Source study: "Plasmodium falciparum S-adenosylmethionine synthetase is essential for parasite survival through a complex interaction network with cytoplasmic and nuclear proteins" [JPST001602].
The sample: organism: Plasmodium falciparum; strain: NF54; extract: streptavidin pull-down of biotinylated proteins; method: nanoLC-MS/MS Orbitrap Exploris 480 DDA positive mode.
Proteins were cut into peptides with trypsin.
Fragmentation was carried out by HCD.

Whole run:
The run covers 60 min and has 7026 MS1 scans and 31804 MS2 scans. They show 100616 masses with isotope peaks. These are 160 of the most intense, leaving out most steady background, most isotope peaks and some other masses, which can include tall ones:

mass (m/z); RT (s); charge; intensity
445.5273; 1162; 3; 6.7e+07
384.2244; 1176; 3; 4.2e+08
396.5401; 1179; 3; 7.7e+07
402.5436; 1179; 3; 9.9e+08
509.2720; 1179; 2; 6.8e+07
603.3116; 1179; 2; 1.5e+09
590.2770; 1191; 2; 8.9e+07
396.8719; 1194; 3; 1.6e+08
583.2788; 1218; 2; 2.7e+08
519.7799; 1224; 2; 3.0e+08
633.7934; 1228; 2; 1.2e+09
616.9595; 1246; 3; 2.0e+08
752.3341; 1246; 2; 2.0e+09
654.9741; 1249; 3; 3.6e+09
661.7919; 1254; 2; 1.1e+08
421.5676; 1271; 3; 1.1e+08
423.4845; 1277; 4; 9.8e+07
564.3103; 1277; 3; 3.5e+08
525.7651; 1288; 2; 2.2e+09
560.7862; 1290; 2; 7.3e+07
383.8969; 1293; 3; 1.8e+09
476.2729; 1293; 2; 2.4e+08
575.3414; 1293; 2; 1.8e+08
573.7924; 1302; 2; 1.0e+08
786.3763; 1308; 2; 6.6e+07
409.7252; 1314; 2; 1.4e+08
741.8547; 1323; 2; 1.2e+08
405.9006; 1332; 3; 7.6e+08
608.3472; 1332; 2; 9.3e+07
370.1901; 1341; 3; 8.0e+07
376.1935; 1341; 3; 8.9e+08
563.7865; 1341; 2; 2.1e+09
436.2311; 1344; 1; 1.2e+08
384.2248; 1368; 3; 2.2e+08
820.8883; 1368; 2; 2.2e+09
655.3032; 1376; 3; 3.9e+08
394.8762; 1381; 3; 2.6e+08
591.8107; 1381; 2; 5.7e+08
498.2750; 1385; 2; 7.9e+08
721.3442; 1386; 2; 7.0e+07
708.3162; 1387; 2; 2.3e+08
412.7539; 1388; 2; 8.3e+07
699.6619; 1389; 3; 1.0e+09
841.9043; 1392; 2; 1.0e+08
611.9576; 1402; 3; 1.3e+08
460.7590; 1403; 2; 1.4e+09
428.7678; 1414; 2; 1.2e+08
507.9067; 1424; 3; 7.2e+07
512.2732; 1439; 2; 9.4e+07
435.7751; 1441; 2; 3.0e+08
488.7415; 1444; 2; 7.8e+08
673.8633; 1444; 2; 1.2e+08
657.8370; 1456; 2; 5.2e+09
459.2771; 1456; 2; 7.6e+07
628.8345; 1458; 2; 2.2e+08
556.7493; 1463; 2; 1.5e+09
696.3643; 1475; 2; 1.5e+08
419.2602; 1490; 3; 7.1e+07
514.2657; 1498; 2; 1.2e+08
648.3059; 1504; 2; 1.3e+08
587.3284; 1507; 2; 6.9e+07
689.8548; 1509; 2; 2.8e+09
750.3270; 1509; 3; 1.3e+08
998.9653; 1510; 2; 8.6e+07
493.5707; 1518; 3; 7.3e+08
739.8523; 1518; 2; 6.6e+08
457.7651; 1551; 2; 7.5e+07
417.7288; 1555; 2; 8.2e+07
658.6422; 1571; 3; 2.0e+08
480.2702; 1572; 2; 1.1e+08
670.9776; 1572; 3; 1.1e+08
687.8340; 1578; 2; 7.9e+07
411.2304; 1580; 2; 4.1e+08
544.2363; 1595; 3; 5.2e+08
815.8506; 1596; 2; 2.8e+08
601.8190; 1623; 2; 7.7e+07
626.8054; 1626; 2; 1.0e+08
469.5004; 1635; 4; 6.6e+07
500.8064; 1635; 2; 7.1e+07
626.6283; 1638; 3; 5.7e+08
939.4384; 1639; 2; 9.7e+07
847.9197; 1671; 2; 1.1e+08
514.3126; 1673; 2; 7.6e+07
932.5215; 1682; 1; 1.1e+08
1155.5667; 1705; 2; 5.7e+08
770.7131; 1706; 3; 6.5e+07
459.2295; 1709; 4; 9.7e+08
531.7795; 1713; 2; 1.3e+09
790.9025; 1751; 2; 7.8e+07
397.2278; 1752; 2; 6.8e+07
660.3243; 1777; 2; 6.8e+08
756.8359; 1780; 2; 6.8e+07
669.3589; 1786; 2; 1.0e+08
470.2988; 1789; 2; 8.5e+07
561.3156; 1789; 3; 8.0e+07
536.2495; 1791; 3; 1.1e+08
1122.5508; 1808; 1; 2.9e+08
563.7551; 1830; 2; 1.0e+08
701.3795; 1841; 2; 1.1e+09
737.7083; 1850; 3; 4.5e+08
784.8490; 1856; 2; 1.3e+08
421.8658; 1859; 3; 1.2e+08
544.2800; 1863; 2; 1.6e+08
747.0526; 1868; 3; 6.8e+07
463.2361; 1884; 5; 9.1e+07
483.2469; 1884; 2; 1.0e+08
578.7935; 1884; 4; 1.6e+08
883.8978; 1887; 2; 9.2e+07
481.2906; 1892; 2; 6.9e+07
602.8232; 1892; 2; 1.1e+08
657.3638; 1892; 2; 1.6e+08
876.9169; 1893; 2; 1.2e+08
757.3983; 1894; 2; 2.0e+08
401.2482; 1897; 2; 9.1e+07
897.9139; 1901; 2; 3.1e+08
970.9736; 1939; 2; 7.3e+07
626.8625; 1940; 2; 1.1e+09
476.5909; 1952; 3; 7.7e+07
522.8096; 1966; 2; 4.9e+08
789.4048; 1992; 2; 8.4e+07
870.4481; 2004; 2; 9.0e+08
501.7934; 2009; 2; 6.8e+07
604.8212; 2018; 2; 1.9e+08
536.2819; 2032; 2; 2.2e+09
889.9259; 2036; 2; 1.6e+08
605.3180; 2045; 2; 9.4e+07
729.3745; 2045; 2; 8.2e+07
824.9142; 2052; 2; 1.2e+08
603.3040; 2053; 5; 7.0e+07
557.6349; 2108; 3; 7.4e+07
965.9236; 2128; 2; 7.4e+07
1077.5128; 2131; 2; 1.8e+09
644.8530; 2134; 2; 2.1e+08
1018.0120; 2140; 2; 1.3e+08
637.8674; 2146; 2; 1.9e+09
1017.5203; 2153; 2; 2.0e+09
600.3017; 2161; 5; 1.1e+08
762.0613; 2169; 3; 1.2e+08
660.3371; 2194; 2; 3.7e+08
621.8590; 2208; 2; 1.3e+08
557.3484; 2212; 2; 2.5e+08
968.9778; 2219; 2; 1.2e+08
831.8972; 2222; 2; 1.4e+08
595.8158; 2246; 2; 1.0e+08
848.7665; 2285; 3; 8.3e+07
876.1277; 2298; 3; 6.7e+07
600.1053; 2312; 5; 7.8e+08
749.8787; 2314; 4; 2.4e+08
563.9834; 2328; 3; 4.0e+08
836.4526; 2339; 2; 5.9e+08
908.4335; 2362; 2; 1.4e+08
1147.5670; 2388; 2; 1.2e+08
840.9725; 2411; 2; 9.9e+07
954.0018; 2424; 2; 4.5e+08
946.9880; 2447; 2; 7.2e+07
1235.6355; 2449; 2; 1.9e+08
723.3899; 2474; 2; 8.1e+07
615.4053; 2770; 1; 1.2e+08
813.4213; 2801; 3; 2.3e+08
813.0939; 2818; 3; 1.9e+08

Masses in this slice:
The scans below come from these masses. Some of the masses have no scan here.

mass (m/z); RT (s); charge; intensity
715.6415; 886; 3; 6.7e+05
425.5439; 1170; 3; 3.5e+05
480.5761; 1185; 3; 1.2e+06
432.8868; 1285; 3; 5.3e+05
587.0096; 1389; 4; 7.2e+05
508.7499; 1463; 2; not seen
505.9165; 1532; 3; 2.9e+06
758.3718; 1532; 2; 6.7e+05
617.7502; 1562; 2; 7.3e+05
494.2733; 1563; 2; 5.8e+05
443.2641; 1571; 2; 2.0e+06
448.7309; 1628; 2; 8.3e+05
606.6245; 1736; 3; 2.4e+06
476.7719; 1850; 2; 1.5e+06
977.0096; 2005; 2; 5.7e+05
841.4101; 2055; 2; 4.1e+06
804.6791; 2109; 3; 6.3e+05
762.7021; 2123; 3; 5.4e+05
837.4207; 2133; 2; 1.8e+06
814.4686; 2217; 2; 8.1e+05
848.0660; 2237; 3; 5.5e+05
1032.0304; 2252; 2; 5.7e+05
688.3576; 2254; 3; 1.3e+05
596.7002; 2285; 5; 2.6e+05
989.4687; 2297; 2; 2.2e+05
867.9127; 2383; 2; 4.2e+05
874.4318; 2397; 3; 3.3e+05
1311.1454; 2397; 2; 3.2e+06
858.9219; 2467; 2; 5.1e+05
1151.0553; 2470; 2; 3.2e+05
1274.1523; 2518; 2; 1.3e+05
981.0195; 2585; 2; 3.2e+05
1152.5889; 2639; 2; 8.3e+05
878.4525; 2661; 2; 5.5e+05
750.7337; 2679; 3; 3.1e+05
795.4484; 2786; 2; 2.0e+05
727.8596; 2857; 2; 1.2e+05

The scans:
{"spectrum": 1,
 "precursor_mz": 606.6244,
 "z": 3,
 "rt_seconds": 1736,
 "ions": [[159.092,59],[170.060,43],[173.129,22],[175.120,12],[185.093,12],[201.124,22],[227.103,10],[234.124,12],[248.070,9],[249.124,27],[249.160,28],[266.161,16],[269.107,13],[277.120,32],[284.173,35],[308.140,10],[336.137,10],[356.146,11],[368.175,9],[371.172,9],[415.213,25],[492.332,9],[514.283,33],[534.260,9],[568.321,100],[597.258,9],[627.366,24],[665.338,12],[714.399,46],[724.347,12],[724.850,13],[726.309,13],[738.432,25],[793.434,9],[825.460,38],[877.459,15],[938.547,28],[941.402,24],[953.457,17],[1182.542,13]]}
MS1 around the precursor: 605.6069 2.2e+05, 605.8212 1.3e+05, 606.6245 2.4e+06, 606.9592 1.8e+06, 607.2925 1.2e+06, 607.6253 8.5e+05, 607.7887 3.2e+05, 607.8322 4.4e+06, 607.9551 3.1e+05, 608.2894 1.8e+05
Likeliest peptide: WPSPEETNYSIVMHK - 99%
Assigned peaks: y2 +HK at 284.173 | y3 +M at 415.213 | y4 +V at 514.283 | y5 +I at 627.366 | y6 +S at 714.399 | y7 +Y at 877.459 | y12^2 at 724.347 | b3 +WPS at 371.172 | b6 +PEE at 726.309 | b8 +TN at 941.402 | y2-H2O at 266.161 | internal PEE at 356.146 | internal VMH at 368.175 | Imm-W at 159.092 | y12^2 M+1 at 724.850

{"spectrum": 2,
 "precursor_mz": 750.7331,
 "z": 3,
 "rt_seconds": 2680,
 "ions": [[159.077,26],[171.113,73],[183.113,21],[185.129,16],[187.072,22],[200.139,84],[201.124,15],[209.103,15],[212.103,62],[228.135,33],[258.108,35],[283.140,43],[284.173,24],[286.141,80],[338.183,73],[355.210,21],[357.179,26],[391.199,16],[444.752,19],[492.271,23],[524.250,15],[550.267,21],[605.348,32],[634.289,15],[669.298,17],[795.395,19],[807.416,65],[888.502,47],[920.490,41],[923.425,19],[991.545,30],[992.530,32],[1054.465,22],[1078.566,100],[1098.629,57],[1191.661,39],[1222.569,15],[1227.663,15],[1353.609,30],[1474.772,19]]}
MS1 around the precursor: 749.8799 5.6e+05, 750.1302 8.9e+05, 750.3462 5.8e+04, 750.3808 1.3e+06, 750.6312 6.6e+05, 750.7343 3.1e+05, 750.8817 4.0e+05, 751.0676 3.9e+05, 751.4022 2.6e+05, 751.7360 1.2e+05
Likeliest peptide: NLYSLLDGFEPLPLKPDYR - 90%
Assigned peaks: y2 +YR at 338.183 | y4 +PD at 550.267 | y7 +PLK at 888.502 | y7^2 at 444.752 | y9 +PL at 1098.629 | y10 +E at 1227.663 | b2 +NL at 228.135 | b3 +Y at 391.199 | a2 at 200.139
Apparently also in the isolation window: VADALTNAVAHVDDMPNALSALSDLHAHK, 4+, precursor 749.88. Ions: b2 at 171.113 | y2 at 284.173 | b3 at 286.141 | y3 at 355.210 | b4 at 357.179 | y4 at 492.271 | y7 at 807.416 | y10 at 1078.566

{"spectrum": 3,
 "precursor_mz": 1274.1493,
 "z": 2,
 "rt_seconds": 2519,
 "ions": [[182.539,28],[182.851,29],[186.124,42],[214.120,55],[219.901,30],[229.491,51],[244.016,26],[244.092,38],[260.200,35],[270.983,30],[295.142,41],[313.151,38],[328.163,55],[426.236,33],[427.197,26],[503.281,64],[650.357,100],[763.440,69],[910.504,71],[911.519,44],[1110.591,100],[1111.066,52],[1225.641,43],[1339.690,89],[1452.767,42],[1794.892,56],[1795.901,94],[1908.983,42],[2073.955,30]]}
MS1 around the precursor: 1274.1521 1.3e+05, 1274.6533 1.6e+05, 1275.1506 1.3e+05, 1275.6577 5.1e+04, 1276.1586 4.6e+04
Likeliest peptide: NVNPSQINNNINDSIFLFDQLK - 99%
Assigned peaks: y2 +LK at 260.200 | y4 +DQ at 503.281 | y5 +F at 650.357 | y6 +L at 763.440 | y7 +F at 910.504 | y10 +DSI at 1225.641 | y11 +N at 1339.690 | y12 +I at 1452.767 | y15 +NNN at 1794.892 | y19^2 at 1110.591 | b2 +NV at 214.120 | b3 +N at 328.163 | a2 at 186.124 | internal DQ at 244.092 | internal PSQ-H2O at 295.142 | internal PSQ at 313.151 | internal PSQI at 426.236 | internal NPSQ at 427.197 | y15 M+1 at 1795.901

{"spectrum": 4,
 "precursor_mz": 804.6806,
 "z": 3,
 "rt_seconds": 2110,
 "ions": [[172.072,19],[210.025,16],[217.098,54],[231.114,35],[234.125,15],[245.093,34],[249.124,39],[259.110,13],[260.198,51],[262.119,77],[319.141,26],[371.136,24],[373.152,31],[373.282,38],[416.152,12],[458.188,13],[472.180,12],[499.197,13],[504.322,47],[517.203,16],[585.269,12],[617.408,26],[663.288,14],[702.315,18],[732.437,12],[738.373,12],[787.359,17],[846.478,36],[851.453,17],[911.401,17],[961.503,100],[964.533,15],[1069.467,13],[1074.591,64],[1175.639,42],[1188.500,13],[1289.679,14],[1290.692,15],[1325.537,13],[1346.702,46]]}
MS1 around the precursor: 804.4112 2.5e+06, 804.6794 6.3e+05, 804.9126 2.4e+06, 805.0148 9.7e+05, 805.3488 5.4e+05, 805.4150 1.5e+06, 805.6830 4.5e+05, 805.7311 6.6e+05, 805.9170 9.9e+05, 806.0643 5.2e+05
Likeliest peptide: unassigned

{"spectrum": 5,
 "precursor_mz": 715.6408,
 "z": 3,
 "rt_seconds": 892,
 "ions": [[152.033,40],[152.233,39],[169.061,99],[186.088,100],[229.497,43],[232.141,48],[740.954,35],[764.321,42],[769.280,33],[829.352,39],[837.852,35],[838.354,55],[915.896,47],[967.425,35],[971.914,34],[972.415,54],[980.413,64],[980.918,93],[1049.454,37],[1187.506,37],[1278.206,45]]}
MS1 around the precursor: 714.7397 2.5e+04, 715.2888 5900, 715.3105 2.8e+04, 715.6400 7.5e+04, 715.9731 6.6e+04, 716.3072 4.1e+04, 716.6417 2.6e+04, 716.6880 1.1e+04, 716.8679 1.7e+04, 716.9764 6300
Likeliest peptide: GQEGVEQETHGSEDEVSN[+0.9840]GR - 70%
Assigned peaks: y2 +GR at 232.141 | y11 at 1187.506 | y15^2 at 837.852 | y17^2 +GV at 915.896 | y18^2 +E at 980.413 | b2 +GQ at 186.088 | y14-H2O^2 at 764.321 | y18-NH3^2 at 971.914 | b2-NH3 at 169.061 | y15^2 M+1 at 838.354 | y18-NH3^2 M+1 at 972.415 | y18^2 M+1 at 980.918

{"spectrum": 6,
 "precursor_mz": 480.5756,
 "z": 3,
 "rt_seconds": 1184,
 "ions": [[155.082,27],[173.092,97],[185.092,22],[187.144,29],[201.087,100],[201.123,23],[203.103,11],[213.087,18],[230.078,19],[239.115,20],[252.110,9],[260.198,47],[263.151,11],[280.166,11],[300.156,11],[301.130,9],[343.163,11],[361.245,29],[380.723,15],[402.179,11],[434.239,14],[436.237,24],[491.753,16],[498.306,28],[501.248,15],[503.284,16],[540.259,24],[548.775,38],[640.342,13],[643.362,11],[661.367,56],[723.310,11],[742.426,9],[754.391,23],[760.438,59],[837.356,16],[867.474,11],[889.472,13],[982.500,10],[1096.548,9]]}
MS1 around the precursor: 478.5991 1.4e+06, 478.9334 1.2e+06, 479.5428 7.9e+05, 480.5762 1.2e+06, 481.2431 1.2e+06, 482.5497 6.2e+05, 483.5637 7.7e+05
Likeliest peptide: ETINDLNHNEIK - 99%
Assigned peaks: y2 +IK at 260.198 | y4 +NE at 503.284 | y5 +H at 640.342 | y6 +N at 754.391 | y7 +L at 867.474 | y7^2 at 434.239 | y8 +D at 982.500 | y8^2 at 491.753 | y9 +N at 1096.548 | y9^2 at 548.775 | y9-NH3^2 at 540.259 | b2-H2O at 213.087 | a2 at 203.103 | internal IND at 343.163

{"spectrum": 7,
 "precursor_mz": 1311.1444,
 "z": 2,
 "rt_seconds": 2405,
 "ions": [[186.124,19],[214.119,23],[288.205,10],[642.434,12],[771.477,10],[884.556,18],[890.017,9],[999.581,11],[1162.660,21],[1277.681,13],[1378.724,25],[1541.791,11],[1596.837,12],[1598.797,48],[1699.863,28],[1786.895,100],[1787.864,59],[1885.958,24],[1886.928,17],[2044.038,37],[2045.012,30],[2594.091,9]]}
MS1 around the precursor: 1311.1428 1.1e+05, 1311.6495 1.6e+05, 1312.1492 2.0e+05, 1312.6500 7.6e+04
Likeliest peptide: NVNSYGTVSTGYTDYDLEQIILR - 99%
Assigned peaks: y2 +LR at 288.205 | y5 +QII at 642.434 | y6 +E at 771.477 | y7 +L at 884.556 | y8 +D at 999.581 | y9 +Y at 1162.660 | y10 +D at 1277.681 | y11 +T at 1378.724 | y12 +Y at 1541.791 | y13 +G at 1598.797 | y14 +T at 1699.863 | y15 +S at 1786.895 | y16 +V at 1885.958 | y18 +GT at 2044.038 | b2 +NV at 214.119 | a2 at 186.124

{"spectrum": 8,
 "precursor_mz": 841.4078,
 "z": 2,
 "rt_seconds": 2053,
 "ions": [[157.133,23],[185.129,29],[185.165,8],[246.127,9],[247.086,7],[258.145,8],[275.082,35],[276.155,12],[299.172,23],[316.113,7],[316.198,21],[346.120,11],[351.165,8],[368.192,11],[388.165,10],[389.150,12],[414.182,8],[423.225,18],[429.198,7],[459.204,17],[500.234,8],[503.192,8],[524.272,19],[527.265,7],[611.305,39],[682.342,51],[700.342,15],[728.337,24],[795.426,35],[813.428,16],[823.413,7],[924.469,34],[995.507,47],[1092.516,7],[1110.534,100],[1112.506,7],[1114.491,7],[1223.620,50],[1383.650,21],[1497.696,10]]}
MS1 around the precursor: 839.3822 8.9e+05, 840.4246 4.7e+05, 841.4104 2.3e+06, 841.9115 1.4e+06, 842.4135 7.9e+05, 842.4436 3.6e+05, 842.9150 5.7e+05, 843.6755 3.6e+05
Likeliest peptide: LANC[+57.0215]LDAEIASTFEK - 99%
Assigned peaks: y2 +EK at 276.155 | y3 +F at 423.225 | y4 +T at 524.272 | y5 +S at 611.305 | y6 +A at 682.342 | y7 +I at 795.426 | y8 +E at 924.469 | y9 +A at 995.507 | y10 +D at 1110.534 | y11 +L at 1223.620 | y12 +C[+57.0215] at 1383.650 | y13 +N at 1497.696 | b2 +LA at 185.129 | b3 +N at 299.172 | b4 +C[+57.0215] at 459.204 | y2-H2O at 258.145 | y10-H2O at 1092.516 | a2 at 157.133 | internal NC[+57.0215]-CO at 247.086 | internal NC[+57.0215] at 275.082 | internal DAE at 316.113 | internal ANC[+57.0215] at 346.120 | internal NC[+57.0215]L at 388.165 | internal C[+57.0215]LD at 389.150 | internal LDAE at 429.198 | internal NC[+57.0215]LD at 503.192

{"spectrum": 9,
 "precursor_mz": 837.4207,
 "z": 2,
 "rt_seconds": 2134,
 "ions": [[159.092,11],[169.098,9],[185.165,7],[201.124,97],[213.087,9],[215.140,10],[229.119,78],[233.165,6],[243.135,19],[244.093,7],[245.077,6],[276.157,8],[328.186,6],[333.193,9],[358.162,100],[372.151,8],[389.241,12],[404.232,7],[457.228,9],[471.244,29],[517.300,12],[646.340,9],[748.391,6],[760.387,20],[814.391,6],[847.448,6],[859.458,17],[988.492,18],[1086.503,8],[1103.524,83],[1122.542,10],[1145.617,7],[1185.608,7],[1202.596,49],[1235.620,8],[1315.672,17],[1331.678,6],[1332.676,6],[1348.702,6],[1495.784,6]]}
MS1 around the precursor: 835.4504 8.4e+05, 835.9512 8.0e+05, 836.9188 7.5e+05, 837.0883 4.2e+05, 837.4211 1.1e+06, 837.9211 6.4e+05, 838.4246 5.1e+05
Likeliest peptide: DLELVDEVNEQLEK isolated at M+1 - 99%
Assigned peaks: y2 +EK at 276.157 | y3 +L at 389.241 | y4 +Q at 517.300 | y5 +E at 646.340 | y6 +N at 760.387 | y7 +V at 859.458 | y8 +E at 988.492 | y9 +D at 1103.524 | y10 +V at 1202.596 | y11 +L at 1315.672 | b2 +DL at 229.119 | b3 +E at 358.162 | b4 +L at 471.244 | b7 +VDE at 814.391 | y9-NH3 at 1086.503 | a2 at 201.124 | internal LE-CO at 215.140 | internal LE at 243.135 | internal NE at 244.093 | internal DE at 245.077 | internal LVD at 328.186 | internal NEQ at 372.151 | internal ELVD at 457.228

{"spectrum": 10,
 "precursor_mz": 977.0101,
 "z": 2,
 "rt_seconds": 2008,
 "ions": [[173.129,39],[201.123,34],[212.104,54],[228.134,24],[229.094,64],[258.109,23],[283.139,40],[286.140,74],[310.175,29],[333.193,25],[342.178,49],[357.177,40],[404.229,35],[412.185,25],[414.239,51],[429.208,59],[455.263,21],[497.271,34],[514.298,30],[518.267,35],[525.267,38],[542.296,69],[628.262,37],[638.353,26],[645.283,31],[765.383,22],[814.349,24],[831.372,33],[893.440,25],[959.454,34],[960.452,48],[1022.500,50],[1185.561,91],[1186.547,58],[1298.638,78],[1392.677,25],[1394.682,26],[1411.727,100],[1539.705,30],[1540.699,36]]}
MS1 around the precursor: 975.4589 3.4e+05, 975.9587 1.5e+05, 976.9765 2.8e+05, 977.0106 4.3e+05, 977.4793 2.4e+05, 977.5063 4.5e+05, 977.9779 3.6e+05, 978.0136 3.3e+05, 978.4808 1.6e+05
Likeliest peptide: SLNNILLYEQNNNIYK - 99%
Assigned peaks: y2 +YK at 310.175 | y6 at 765.383 | y7 +Q at 893.440 | y8 +E at 1022.500 | y9 +Y at 1185.561 | y10 +L at 1298.638 | y11 +L at 1411.727 | b2 +SL at 201.123 | b4 +NN at 429.208 | b5 +I at 542.296 | y11-NH3 at 1394.682 | b4-NH3 at 412.185 | b5-NH3 at 525.267 | b6-NH3 at 638.353 | a2 at 173.129 | a5 at 514.298 | internal LN at 228.134 | internal NN at 229.094 | internal EQ at 258.109 | internal LNN at 342.178 | internal LNNI at 455.263

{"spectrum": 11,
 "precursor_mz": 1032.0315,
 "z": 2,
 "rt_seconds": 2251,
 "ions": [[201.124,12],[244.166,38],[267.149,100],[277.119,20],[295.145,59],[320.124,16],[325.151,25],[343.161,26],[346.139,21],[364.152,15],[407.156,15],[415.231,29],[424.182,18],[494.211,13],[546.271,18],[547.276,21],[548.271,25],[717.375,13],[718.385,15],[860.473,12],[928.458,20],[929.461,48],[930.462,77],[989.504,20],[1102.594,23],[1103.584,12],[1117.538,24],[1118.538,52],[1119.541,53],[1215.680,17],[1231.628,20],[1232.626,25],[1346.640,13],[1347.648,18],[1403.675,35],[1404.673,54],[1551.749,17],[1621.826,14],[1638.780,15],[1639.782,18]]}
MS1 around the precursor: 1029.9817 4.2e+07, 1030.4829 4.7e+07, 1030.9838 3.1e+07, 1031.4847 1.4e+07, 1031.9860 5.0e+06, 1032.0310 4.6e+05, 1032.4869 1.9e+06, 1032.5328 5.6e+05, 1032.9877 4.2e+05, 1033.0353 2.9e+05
Likeliest peptide: EVNVENYLLEC[+57.0215]NNIIVK - 90%
Assigned peaks: y7 at 860.473 | y8 +E at 989.504 | y9 +L at 1102.594 | y10 +L at 1215.680 | y13 +ENY at 1621.826 | b3 +EVN at 343.161 | b3-H2O at 325.151 | a2 at 201.124

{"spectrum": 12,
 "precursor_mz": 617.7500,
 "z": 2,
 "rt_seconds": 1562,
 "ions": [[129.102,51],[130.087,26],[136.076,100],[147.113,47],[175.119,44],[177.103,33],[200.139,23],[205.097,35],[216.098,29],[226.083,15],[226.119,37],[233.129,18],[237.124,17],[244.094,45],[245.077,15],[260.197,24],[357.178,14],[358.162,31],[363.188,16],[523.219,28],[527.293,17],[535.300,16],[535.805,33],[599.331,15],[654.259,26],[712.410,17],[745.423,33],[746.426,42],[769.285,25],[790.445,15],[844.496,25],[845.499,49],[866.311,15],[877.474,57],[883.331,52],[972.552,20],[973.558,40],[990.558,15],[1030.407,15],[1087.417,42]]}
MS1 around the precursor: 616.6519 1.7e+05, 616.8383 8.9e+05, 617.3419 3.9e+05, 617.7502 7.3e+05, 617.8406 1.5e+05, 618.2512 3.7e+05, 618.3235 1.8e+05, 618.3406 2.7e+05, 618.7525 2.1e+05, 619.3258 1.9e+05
Likeliest peptide: FGFNDMC[+57.0215]TDK - 99%
Assigned peaks: y1 +K at 147.113 | y3 +TD at 363.188 | y4 +C[+57.0215] at 523.219 | y5 +M at 654.259 | y6 +D at 769.285 | y7 +N at 883.331 | y8 +F at 1030.407 | y9 +G at 1087.417 | b2 +FG at 205.097 | y1-H2O at 129.102 | y1-NH3 at 130.087 | y7-NH3 at 866.311 | a2 at 177.103

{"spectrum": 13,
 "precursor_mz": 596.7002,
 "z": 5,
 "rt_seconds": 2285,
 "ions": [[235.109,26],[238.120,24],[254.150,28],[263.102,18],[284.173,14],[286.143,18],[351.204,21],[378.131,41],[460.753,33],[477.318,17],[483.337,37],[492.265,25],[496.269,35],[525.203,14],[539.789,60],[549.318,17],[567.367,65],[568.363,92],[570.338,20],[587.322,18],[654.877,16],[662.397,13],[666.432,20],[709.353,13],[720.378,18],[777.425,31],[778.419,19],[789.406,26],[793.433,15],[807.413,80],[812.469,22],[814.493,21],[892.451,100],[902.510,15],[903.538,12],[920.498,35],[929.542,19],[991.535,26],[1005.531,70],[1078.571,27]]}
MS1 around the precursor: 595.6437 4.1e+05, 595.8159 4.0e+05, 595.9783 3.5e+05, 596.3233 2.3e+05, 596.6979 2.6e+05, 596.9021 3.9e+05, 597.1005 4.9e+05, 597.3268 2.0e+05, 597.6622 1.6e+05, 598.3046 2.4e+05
Likeliest peptide: unknown

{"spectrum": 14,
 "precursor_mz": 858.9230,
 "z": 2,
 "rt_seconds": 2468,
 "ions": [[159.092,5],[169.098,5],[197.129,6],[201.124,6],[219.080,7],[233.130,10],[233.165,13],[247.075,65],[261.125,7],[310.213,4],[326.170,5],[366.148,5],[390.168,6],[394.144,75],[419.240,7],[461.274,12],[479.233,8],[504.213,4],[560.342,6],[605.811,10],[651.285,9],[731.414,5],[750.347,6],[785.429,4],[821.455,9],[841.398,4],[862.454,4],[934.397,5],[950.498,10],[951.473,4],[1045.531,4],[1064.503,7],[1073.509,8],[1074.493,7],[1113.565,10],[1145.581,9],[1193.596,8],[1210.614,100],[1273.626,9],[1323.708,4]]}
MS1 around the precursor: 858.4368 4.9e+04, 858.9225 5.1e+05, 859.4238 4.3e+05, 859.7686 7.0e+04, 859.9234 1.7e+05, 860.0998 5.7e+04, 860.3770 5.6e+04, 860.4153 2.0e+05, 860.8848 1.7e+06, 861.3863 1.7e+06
Likeliest peptide: MDFIPYENFVSNLK - 99%
Assigned peaks: y4 at 461.274 | y5 +V at 560.342 | y7 +NF at 821.455 | y8 +E at 950.498 | y9 +Y at 1113.565 | y10 +P at 1210.614 | y10^2 at 605.811 | y11 +I at 1323.708 | b2 +MD at 247.075 | b3 +F at 394.144 | y10-NH3 at 1193.596 | a2 at 219.080 | a3 at 366.148 | internal PY-CO at 233.130 | internal PY at 261.125 | internal PYE at 390.168 | internal PYEN at 504.213 | internal PYENFV at 750.347

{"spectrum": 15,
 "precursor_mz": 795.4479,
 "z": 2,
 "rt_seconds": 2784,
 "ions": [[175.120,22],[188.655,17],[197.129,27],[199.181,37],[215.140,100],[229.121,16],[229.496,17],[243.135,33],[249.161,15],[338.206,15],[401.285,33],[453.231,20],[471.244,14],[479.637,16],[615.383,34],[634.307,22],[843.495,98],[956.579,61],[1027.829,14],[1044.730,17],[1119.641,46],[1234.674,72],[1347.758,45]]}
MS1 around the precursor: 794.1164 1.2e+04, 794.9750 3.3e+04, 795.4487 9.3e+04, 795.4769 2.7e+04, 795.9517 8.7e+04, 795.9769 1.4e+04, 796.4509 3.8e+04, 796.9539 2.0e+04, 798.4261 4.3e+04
Likeliest peptide: EILDYIEVVDLIR - 99%
Assigned peaks: y1 +R at 175.120 | y3 +LI at 401.285 | y5 +VD at 615.383 | y7 +EV at 843.495 | y8 +I at 956.579 | y9 +Y at 1119.641 | y10 +D at 1234.674 | y11 +L at 1347.758 | b2 +EI at 243.135 | b4 +LD at 471.244 | b5 +Y at 634.307 | b3-H2O at 338.206 | b4-H2O at 453.231 | a2 at 215.140 | internal LD at 229.121

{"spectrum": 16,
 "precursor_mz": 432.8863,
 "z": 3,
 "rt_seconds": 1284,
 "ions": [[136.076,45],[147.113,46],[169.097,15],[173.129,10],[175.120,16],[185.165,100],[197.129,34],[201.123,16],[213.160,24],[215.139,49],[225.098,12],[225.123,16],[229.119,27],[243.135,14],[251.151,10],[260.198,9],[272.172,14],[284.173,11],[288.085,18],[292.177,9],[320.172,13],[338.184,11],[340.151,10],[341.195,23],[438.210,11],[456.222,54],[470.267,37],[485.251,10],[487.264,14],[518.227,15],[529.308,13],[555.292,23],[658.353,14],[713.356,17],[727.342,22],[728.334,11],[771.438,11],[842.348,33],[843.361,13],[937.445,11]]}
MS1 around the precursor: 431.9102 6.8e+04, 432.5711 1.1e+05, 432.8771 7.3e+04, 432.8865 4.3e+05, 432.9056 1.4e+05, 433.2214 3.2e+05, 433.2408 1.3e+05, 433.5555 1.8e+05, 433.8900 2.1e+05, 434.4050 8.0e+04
Likeliest peptide: unknown

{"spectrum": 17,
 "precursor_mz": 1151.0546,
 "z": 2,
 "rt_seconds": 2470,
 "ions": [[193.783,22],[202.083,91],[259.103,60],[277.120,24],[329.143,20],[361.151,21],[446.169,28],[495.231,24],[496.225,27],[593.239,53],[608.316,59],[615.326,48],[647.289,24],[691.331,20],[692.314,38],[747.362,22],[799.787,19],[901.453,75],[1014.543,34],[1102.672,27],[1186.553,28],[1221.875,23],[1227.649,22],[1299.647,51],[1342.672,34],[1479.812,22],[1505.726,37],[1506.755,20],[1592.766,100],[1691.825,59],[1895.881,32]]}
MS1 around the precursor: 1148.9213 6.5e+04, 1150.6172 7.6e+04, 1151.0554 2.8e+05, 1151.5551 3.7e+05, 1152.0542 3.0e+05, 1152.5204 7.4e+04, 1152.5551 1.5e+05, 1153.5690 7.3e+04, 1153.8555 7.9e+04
Likeliest peptide: NSGFGFVSYDNVISAQHAIQF - 99%
Assigned peaks: y5 at 615.326 | y8 +SAQ at 901.453 | y9 +I at 1014.543 | y11 +NV at 1227.649 | y12 +D at 1342.672 | y13 +Y at 1505.726 | y14 +S at 1592.766 | y15 +V at 1691.825 | b2 +NS at 202.083 | b3 +G at 259.103 | y2-NH3 at 277.120 | b5-NH3 at 446.169 | b6-NH3 at 593.239 | b7-NH3 at 692.314 | internal DNV at 329.143

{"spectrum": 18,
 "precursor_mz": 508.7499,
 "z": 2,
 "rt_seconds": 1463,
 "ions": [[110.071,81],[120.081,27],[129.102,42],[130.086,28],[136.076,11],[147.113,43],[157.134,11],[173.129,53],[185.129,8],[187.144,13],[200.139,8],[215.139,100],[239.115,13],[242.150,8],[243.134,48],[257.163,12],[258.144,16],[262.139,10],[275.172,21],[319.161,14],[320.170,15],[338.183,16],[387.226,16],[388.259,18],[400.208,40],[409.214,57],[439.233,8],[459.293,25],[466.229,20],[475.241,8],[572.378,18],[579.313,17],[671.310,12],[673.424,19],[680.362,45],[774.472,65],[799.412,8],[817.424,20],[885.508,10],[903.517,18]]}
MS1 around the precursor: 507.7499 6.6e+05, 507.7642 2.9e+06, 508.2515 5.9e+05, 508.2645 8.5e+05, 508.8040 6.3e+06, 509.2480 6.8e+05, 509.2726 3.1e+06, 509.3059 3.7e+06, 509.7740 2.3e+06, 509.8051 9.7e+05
Likeliest peptide: none found
Several fragments fit a peptide of similar m/z: SLHTLFGDK, 2+, precursor 509.27. Ions: y1 at 147.113 | y2 at 262.139 | y3 at 319.161 | b3 at 338.183 | b4 at 439.233 | y4 at 466.229 | y5 at 579.313 | y6 at 680.362 | y7 at 817.424

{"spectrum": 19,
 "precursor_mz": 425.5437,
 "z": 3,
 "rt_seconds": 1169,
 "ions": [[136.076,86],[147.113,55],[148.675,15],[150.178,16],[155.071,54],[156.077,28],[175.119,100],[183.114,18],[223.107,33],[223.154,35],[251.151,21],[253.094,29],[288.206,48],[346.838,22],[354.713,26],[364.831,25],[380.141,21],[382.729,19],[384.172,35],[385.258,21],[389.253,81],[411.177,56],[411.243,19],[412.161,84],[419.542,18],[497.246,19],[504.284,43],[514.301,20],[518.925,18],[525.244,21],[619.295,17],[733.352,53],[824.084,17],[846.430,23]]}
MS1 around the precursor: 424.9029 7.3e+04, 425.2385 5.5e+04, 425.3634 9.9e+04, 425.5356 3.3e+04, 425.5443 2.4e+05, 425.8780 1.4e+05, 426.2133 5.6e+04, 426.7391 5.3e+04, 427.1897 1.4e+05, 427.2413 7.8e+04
Likeliest peptide: QYHINDDTLR - 99%
Assigned peaks: y1 +R at 175.119 | y2 +L at 288.206 | y3 +T at 389.253 | y4 +D at 504.284 | y5 +D at 619.295 | y6 +N at 733.352 | y7 +I at 846.430 | b3-H2O at 411.177 | b3-NH3 at 412.161 | b4-NH3 at 525.244 | p-H2O^3 at 419.542 | internal HI at 251.151 | Imm-Y at 136.076

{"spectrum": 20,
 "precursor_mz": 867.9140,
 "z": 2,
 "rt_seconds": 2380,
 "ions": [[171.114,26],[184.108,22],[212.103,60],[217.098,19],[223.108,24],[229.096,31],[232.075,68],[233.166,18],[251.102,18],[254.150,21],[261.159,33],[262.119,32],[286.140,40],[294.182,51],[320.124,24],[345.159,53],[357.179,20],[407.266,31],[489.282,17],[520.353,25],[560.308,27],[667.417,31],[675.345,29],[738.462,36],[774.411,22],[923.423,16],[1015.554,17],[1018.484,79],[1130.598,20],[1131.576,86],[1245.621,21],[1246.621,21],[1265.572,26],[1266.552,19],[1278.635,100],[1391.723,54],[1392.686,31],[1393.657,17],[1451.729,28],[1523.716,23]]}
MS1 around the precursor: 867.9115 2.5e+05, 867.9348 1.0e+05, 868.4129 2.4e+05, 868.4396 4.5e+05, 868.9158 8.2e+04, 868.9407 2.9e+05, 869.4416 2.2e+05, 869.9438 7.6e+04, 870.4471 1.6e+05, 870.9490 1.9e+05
Likeliest peptide: FNNNDDNYAFLLFK - 99%
Assigned peaks: y2 +FK at 294.182 | y3 +L at 407.266 | y4 +L at 520.353 | y5 +F at 667.417 | y6 +A at 738.462 | y8 +NY at 1015.554 | y9 +D at 1130.598 | y10 +D at 1245.621 | b2 +FN at 262.119 | y10 M+1 at 1246.621

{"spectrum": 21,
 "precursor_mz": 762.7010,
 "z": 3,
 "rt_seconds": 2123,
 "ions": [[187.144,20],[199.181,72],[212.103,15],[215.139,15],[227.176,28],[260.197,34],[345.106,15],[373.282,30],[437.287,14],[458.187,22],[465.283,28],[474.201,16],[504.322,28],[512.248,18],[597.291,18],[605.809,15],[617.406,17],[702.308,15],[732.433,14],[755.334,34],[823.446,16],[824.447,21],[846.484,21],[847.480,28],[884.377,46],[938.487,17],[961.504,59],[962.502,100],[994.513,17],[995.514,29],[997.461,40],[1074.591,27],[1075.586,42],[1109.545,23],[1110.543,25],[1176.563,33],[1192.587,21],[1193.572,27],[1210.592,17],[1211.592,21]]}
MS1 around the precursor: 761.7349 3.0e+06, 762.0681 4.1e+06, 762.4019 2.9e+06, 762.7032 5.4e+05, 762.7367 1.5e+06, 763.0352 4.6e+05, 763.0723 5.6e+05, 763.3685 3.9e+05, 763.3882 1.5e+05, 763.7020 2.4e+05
Likeliest peptide: VDVLDKFDDEILENEYSSR - 90%
Assigned peaks: y4 at 512.248 | y6 +NE at 755.334 | y7 +E at 884.377 | y8 +L at 997.461 | y9 +I at 1110.543
Apparently also in the isolation window: IITHPNFNGNTLDNDIMLIK, 3+, precursor 761.73. Ions: b2 at 227.176 | y2 at 260.197 | y3 at 373.282 | b4 at 465.283 | y4 at 504.322 | y5 at 617.406 | y6 at 732.433 | b7 at 823.446 | y8 at 961.504 | b9 at 994.513 | y9 at 1074.591

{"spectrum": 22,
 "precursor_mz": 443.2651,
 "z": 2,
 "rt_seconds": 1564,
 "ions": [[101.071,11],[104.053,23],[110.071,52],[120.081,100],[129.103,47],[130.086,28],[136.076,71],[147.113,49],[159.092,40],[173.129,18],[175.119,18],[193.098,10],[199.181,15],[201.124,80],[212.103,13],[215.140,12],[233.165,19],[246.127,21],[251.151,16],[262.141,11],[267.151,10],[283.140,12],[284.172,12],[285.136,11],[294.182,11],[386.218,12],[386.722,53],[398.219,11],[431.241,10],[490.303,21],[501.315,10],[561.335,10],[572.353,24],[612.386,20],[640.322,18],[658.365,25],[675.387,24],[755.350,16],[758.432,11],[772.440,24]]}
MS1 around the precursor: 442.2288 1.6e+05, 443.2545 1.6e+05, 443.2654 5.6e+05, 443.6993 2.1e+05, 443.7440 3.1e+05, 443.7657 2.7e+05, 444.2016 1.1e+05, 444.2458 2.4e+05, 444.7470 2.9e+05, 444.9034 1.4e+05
Likeliest peptide: LPNAPVFK - 90% or LFHLIDK - 5%
The fragments do not clearly separate these candidates.
Assigned peaks under the best match: y1 +K at 147.113 | y2 +F at 294.182 | y4 +PV at 490.303 | y5 +A at 561.335 | y6 +N at 675.387 | y7 +P at 772.440 | y7^2 at 386.722 | y1-H2O at 129.103 | y1-NH3 at 130.086 | internal PNA at 283.140 | Imm-F at 120.081

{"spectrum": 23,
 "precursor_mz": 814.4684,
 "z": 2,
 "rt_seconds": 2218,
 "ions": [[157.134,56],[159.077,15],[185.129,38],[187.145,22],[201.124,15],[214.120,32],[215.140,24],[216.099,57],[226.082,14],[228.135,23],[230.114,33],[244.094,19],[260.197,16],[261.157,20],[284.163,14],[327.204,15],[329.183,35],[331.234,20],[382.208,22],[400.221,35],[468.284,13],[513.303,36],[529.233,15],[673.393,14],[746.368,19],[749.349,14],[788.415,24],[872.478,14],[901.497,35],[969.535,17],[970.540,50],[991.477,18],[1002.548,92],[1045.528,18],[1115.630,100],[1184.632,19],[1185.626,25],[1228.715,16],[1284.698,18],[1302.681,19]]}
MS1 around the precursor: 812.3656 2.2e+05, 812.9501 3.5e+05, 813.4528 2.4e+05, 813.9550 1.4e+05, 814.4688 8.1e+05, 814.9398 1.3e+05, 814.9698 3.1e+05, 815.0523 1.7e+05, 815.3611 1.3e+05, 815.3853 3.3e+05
Likeliest peptide: AITNILTIDENVAIK - 99%
Assigned peaks: y2 +IK at 260.197 | y3 +A at 331.234 | y6 +ENV at 673.393 | y7 +D at 788.415 | y8 +I at 901.497 | y9 +T at 1002.548 | y10 +L at 1115.630 | y11 +I at 1228.715 | b2 +AI at 185.129 | b4 +TN at 400.221 | b5 +I at 513.303 | b4-H2O at 382.208 | a2 at 157.134 | internal IT-CO at 187.145 | internal NV at 214.120 | internal IT at 215.140 | internal TN at 216.099 | internal EN-H2O at 226.082 | internal NI at 228.135 | internal EN at 244.094 | internal ITN at 329.183

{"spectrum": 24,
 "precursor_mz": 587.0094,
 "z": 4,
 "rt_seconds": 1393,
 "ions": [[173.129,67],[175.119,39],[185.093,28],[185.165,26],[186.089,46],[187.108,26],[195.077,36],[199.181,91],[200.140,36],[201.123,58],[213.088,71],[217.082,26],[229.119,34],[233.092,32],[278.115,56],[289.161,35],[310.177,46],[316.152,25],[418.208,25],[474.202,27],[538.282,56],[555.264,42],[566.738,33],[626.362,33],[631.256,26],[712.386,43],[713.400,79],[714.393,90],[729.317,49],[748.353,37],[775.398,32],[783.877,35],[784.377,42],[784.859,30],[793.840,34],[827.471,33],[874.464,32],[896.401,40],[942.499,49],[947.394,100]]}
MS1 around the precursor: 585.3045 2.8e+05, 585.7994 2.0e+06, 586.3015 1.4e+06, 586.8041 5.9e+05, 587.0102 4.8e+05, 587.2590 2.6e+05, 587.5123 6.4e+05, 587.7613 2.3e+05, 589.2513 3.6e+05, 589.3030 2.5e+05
Likeliest peptide: no reliable match

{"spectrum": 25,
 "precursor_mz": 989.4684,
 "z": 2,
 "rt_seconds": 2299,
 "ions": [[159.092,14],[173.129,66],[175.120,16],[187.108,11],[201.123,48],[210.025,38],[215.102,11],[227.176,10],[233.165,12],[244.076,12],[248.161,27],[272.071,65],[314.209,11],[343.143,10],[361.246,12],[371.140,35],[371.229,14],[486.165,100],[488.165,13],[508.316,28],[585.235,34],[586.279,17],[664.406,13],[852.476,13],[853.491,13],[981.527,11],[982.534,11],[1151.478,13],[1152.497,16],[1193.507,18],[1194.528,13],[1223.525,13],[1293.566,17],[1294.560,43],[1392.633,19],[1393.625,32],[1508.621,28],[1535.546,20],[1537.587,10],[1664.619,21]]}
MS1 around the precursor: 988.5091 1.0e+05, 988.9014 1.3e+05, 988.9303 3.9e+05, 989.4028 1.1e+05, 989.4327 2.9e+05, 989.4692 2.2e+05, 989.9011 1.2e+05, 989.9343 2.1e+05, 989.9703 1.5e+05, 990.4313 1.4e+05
Likeliest peptide: SILGVWESNENYFEYK - 90%
Assigned peaks: y4 at 586.279 | y9 at 1193.507 | y11 +WE at 1508.621 | b2 +SI at 201.123 | b3 +L at 314.209 | b4 +G at 371.229 | b12 at 1392.633 | a2 at 173.129 | Imm-W at 159.092 | b12 M+1 at 1393.625

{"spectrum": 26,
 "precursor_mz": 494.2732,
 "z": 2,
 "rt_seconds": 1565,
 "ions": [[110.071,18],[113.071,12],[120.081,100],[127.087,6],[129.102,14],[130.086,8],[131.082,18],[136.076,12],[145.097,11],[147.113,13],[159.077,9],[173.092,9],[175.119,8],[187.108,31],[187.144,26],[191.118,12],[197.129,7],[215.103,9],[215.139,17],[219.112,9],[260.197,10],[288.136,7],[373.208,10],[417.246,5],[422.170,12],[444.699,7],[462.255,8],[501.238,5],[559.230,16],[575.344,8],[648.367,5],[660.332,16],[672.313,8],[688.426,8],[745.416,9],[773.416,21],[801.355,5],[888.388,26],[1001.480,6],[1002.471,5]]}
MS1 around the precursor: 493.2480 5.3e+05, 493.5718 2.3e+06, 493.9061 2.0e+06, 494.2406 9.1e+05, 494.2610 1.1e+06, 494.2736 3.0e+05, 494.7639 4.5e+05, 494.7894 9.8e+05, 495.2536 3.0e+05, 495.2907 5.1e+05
Likeliest peptide: ELPSVLSDK - 90%
Assigned peaks: y1 +K at 147.113 | y4 +LSD at 462.255 | y6 +SV at 648.367 | y7 +P at 745.416 | y7^2 at 373.208 | y1-H2O at 129.102 | y1-NH3 at 130.086 | a2 at 215.139
Apparently also in the isolation window: GTFATLSELHC[+57.0215]DK, 3+, precursor 493.57. Ions: b2 at 159.077 | y3 at 422.170 | y4 at 559.230 | y5 at 672.313 | y6 at 801.355 | y7 at 888.388 | y8 at 1001.480

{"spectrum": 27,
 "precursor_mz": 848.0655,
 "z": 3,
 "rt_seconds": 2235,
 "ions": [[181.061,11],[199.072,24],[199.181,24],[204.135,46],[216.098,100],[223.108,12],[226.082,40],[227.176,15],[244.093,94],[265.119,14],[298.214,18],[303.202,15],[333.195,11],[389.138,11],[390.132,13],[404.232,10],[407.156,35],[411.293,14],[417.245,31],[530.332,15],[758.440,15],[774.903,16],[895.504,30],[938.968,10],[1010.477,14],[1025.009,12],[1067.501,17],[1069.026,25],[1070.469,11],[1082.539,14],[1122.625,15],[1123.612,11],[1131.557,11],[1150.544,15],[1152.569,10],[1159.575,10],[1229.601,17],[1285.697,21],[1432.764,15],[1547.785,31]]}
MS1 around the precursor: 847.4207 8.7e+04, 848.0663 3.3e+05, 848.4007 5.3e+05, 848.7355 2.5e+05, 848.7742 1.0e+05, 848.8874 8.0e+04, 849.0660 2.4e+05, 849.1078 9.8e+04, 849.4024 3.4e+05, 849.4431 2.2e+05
Likeliest peptide: NEYSGDESIDFYNLHDIINVGK - 99%
Assigned peaks: y2 +GK at 204.135 | y3 +V at 303.202 | y4 +N at 417.245 | y5 +I at 530.332 | y7 +DI at 758.440 | y8 +H at 895.504 | y10 +NL at 1122.625 | y11 +Y at 1285.697 | y12 +F at 1432.764 | y13 +D at 1547.785 | y16^2 +ESI at 938.968 | y18^2 +GD at 1025.009 | b2 +NE at 244.093 | b3 +Y at 407.156 | b2-H2O at 226.082 | b3-NH3 at 390.132 | a2 at 216.098 | internal II-CO at 199.181 | internal II at 227.176

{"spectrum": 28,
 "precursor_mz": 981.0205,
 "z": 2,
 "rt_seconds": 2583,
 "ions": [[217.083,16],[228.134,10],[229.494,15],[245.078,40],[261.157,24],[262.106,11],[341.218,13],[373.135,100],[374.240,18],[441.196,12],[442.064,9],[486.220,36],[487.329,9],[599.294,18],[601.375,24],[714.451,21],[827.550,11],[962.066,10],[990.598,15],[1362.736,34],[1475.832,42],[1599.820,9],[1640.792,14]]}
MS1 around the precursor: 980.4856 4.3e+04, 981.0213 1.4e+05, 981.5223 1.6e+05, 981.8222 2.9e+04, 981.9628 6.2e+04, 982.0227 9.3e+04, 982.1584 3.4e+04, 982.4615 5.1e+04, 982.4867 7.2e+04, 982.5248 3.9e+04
Likeliest peptide: DEQILNEEYLLNLINK - 99%
Assigned peaks: y2 +NK at 261.157 | y3 +I at 374.240 | y4 +L at 487.329 | y5 +N at 601.375 | y6 +L at 714.451 | y7 +L at 827.550 | y8 +Y at 990.598 | y11 +NEE at 1362.736 | y12 +L at 1475.832 | b2 +DE at 245.078 | b3 +Q at 373.135 | b4 +I at 486.220 | b5 +L at 599.294 | a2 at 217.083 | internal LN at 228.134 | internal ILN at 341.218

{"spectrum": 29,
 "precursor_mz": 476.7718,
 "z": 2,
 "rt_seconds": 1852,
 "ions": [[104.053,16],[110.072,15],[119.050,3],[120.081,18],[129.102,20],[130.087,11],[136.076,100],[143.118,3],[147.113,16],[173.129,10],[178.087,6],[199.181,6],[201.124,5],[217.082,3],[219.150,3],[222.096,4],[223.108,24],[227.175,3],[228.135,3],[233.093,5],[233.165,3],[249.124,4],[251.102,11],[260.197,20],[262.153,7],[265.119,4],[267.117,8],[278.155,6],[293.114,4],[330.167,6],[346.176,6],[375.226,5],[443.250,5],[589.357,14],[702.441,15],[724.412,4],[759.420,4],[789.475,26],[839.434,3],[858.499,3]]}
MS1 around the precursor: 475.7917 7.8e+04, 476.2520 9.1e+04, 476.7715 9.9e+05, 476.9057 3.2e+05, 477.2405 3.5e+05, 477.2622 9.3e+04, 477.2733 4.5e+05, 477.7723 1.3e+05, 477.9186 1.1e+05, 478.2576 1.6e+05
Likeliest peptide: YSLLTDLK - 99%
Assigned peaks: y1 +K at 147.113 | y2 +L at 260.197 | y3 +D at 375.226 | y5 +LT at 589.357 | y6 +L at 702.441 | y7 +S at 789.475 | b2 +YS at 251.102 | y1-H2O at 129.102 | y1-NH3 at 130.087 | b2-H2O at 233.093 | b3-H2O at 346.176 | a2 at 223.108 | internal SL-CO at 173.129 | internal LL-CO at 199.181 | internal SL at 201.124 | internal TD at 217.082 | internal LL at 227.175 | internal LTD at 330.167 | internal LLTD at 443.250 | Imm-Y at 136.076

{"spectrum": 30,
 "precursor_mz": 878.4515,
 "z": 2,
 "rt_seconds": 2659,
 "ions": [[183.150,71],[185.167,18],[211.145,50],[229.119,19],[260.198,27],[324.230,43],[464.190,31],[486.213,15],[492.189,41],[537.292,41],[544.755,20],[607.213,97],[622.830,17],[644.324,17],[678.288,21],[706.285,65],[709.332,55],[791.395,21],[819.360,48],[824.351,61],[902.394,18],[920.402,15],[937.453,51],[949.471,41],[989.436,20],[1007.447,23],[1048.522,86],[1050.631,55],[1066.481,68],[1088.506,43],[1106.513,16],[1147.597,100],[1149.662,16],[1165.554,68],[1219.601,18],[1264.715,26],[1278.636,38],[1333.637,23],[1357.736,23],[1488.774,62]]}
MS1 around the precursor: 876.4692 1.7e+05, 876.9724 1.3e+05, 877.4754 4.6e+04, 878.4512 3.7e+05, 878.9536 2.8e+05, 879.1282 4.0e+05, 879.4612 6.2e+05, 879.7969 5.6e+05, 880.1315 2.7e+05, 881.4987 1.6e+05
Likeliest peptide: [-17.0265]-QNEHDVLTSVLNYLK - 99%
Assigned peaks: y2 +LK at 260.198 | y9 at 1050.631 | y11 +DV at 1264.715 | b4 at 492.189 | b5 +D at 607.213 | b6 +V at 706.285 | b7 +L at 819.360 | b8 +T at 920.402 | b9 +S at 1007.447 | b10 +V at 1106.513 | b11 +L at 1219.601 | b12 +N at 1333.637 | b8-H2O at 902.394 | b9-H2O at 989.436 | b10-H2O at 1088.506 | b10-H2O^2 at 544.755 | a4 at 464.190 | a6 at 678.288

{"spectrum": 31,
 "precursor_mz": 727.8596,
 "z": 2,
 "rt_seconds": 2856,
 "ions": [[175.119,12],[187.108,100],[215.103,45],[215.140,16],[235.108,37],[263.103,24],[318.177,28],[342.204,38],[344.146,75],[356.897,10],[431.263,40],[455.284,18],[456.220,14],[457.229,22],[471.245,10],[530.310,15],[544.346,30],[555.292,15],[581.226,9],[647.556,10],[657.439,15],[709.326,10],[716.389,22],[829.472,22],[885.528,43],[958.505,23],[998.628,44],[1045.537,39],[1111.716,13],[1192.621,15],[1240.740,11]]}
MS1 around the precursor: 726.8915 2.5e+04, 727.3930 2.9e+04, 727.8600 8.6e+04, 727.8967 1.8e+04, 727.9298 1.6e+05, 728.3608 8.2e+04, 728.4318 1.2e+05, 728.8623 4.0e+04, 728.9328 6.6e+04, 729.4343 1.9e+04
Likeliest peptide: not identified
Several fragments fit a peptide of similar m/z: DVELLDLIILGNK, 2+, precursor 727.93. Ions: b2 at 215.103 | y3 at 318.177 | b3 at 344.146 | y4 at 431.263 | b4 at 457.229 | y5 at 544.346 | y9 at 998.628 | y10 at 1111.716

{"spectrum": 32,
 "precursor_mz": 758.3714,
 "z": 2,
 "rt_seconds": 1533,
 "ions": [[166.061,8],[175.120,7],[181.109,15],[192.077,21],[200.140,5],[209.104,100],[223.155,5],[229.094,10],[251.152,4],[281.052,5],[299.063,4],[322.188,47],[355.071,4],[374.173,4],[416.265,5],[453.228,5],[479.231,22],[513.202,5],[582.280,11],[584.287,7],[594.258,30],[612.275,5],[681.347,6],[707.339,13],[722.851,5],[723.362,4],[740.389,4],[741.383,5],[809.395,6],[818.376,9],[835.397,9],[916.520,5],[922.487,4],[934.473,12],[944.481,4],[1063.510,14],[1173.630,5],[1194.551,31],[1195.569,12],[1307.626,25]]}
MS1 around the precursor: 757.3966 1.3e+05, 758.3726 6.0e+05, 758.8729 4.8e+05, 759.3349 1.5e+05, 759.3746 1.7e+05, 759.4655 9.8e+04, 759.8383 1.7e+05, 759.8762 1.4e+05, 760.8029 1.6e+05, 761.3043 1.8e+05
Likeliest peptide: AHIMEVQIN[+0.9840]GGSMK - 99%
Assigned peaks: y5 at 479.231 | y6 +N[+0.9840] at 594.258 | y7 +I at 707.339 | y8 +Q at 835.397 | y9 +V at 934.473 | y10 +E at 1063.510 | y11 +M at 1194.551 | y12 +I at 1307.626 | y13^2 +H at 722.851 | b2 +AH at 209.104 | b3 +I at 322.188 | b4 +M at 453.228 | b5 +E at 582.280 | b6 +V at 681.347 | b7 +Q at 809.395 | b8 +I at 922.487 | y8-NH3 at 818.376 | a2 at 181.109 | internal HI-CO at 223.155 | internal HI at 251.152 | internal IME at 374.173

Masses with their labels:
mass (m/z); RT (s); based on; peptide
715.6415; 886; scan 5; GQEGVEQETHGSEDEVSN[+0.9840]GR (uncertain)
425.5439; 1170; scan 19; QYHINDDTLR
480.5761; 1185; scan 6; ETINDLNHNEIK
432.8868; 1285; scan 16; unassigned
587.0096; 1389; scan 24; unassigned
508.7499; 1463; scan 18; unassigned
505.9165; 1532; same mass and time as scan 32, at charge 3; AHIMEVQIN[+0.9840]GGSMK
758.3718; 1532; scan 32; AHIMEVQIN[+0.9840]GGSMK
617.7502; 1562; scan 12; FGFNDMC[+57.0215]TDK
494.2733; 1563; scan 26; ELPSVLSDK
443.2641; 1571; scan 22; LPNAPVFK
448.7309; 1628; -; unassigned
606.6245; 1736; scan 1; WPSPEETNYSIVMHK
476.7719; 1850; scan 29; YSLLTDLK
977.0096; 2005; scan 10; SLNNILLYEQNNNIYK
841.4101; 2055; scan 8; LANC[+57.0215]LDAEIASTFEK
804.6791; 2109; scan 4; unassigned
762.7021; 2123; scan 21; VDVLDKFDDEILENEYSSR
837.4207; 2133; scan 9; DLELVDEVNEQLEK isolated at M+1
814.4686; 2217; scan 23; AITNILTIDENVAIK
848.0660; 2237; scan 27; NEYSGDESIDFYNLHDIINVGK
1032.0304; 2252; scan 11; EVNVENYLLEC[+57.0215]NNIIVK
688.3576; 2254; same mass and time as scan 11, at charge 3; EVNVENYLLEC[+57.0215]NNIIVK
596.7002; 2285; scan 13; unassigned
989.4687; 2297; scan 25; SILGVWESNENYFEYK
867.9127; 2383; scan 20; FNNNDDNYAFLLFK
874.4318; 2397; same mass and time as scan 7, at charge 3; NVNSYGTVSTGYTDYDLEQIILR
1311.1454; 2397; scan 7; NVNSYGTVSTGYTDYDLEQIILR
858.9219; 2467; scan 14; MDFIPYENFVSNLK
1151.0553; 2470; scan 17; NSGFGFVSYDNVISAQHAIQF
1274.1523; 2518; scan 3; NVNPSQINNNINDSIFLFDQLK
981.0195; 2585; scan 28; DEQILNEEYLLNLINK
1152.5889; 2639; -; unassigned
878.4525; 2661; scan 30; [-17.0265]-QNEHDVLTSVLNYLK
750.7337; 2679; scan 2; NLYSLLDGFEPLPLKPDYR
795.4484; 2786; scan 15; EILDYIEVVDLIR
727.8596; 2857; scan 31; unassigned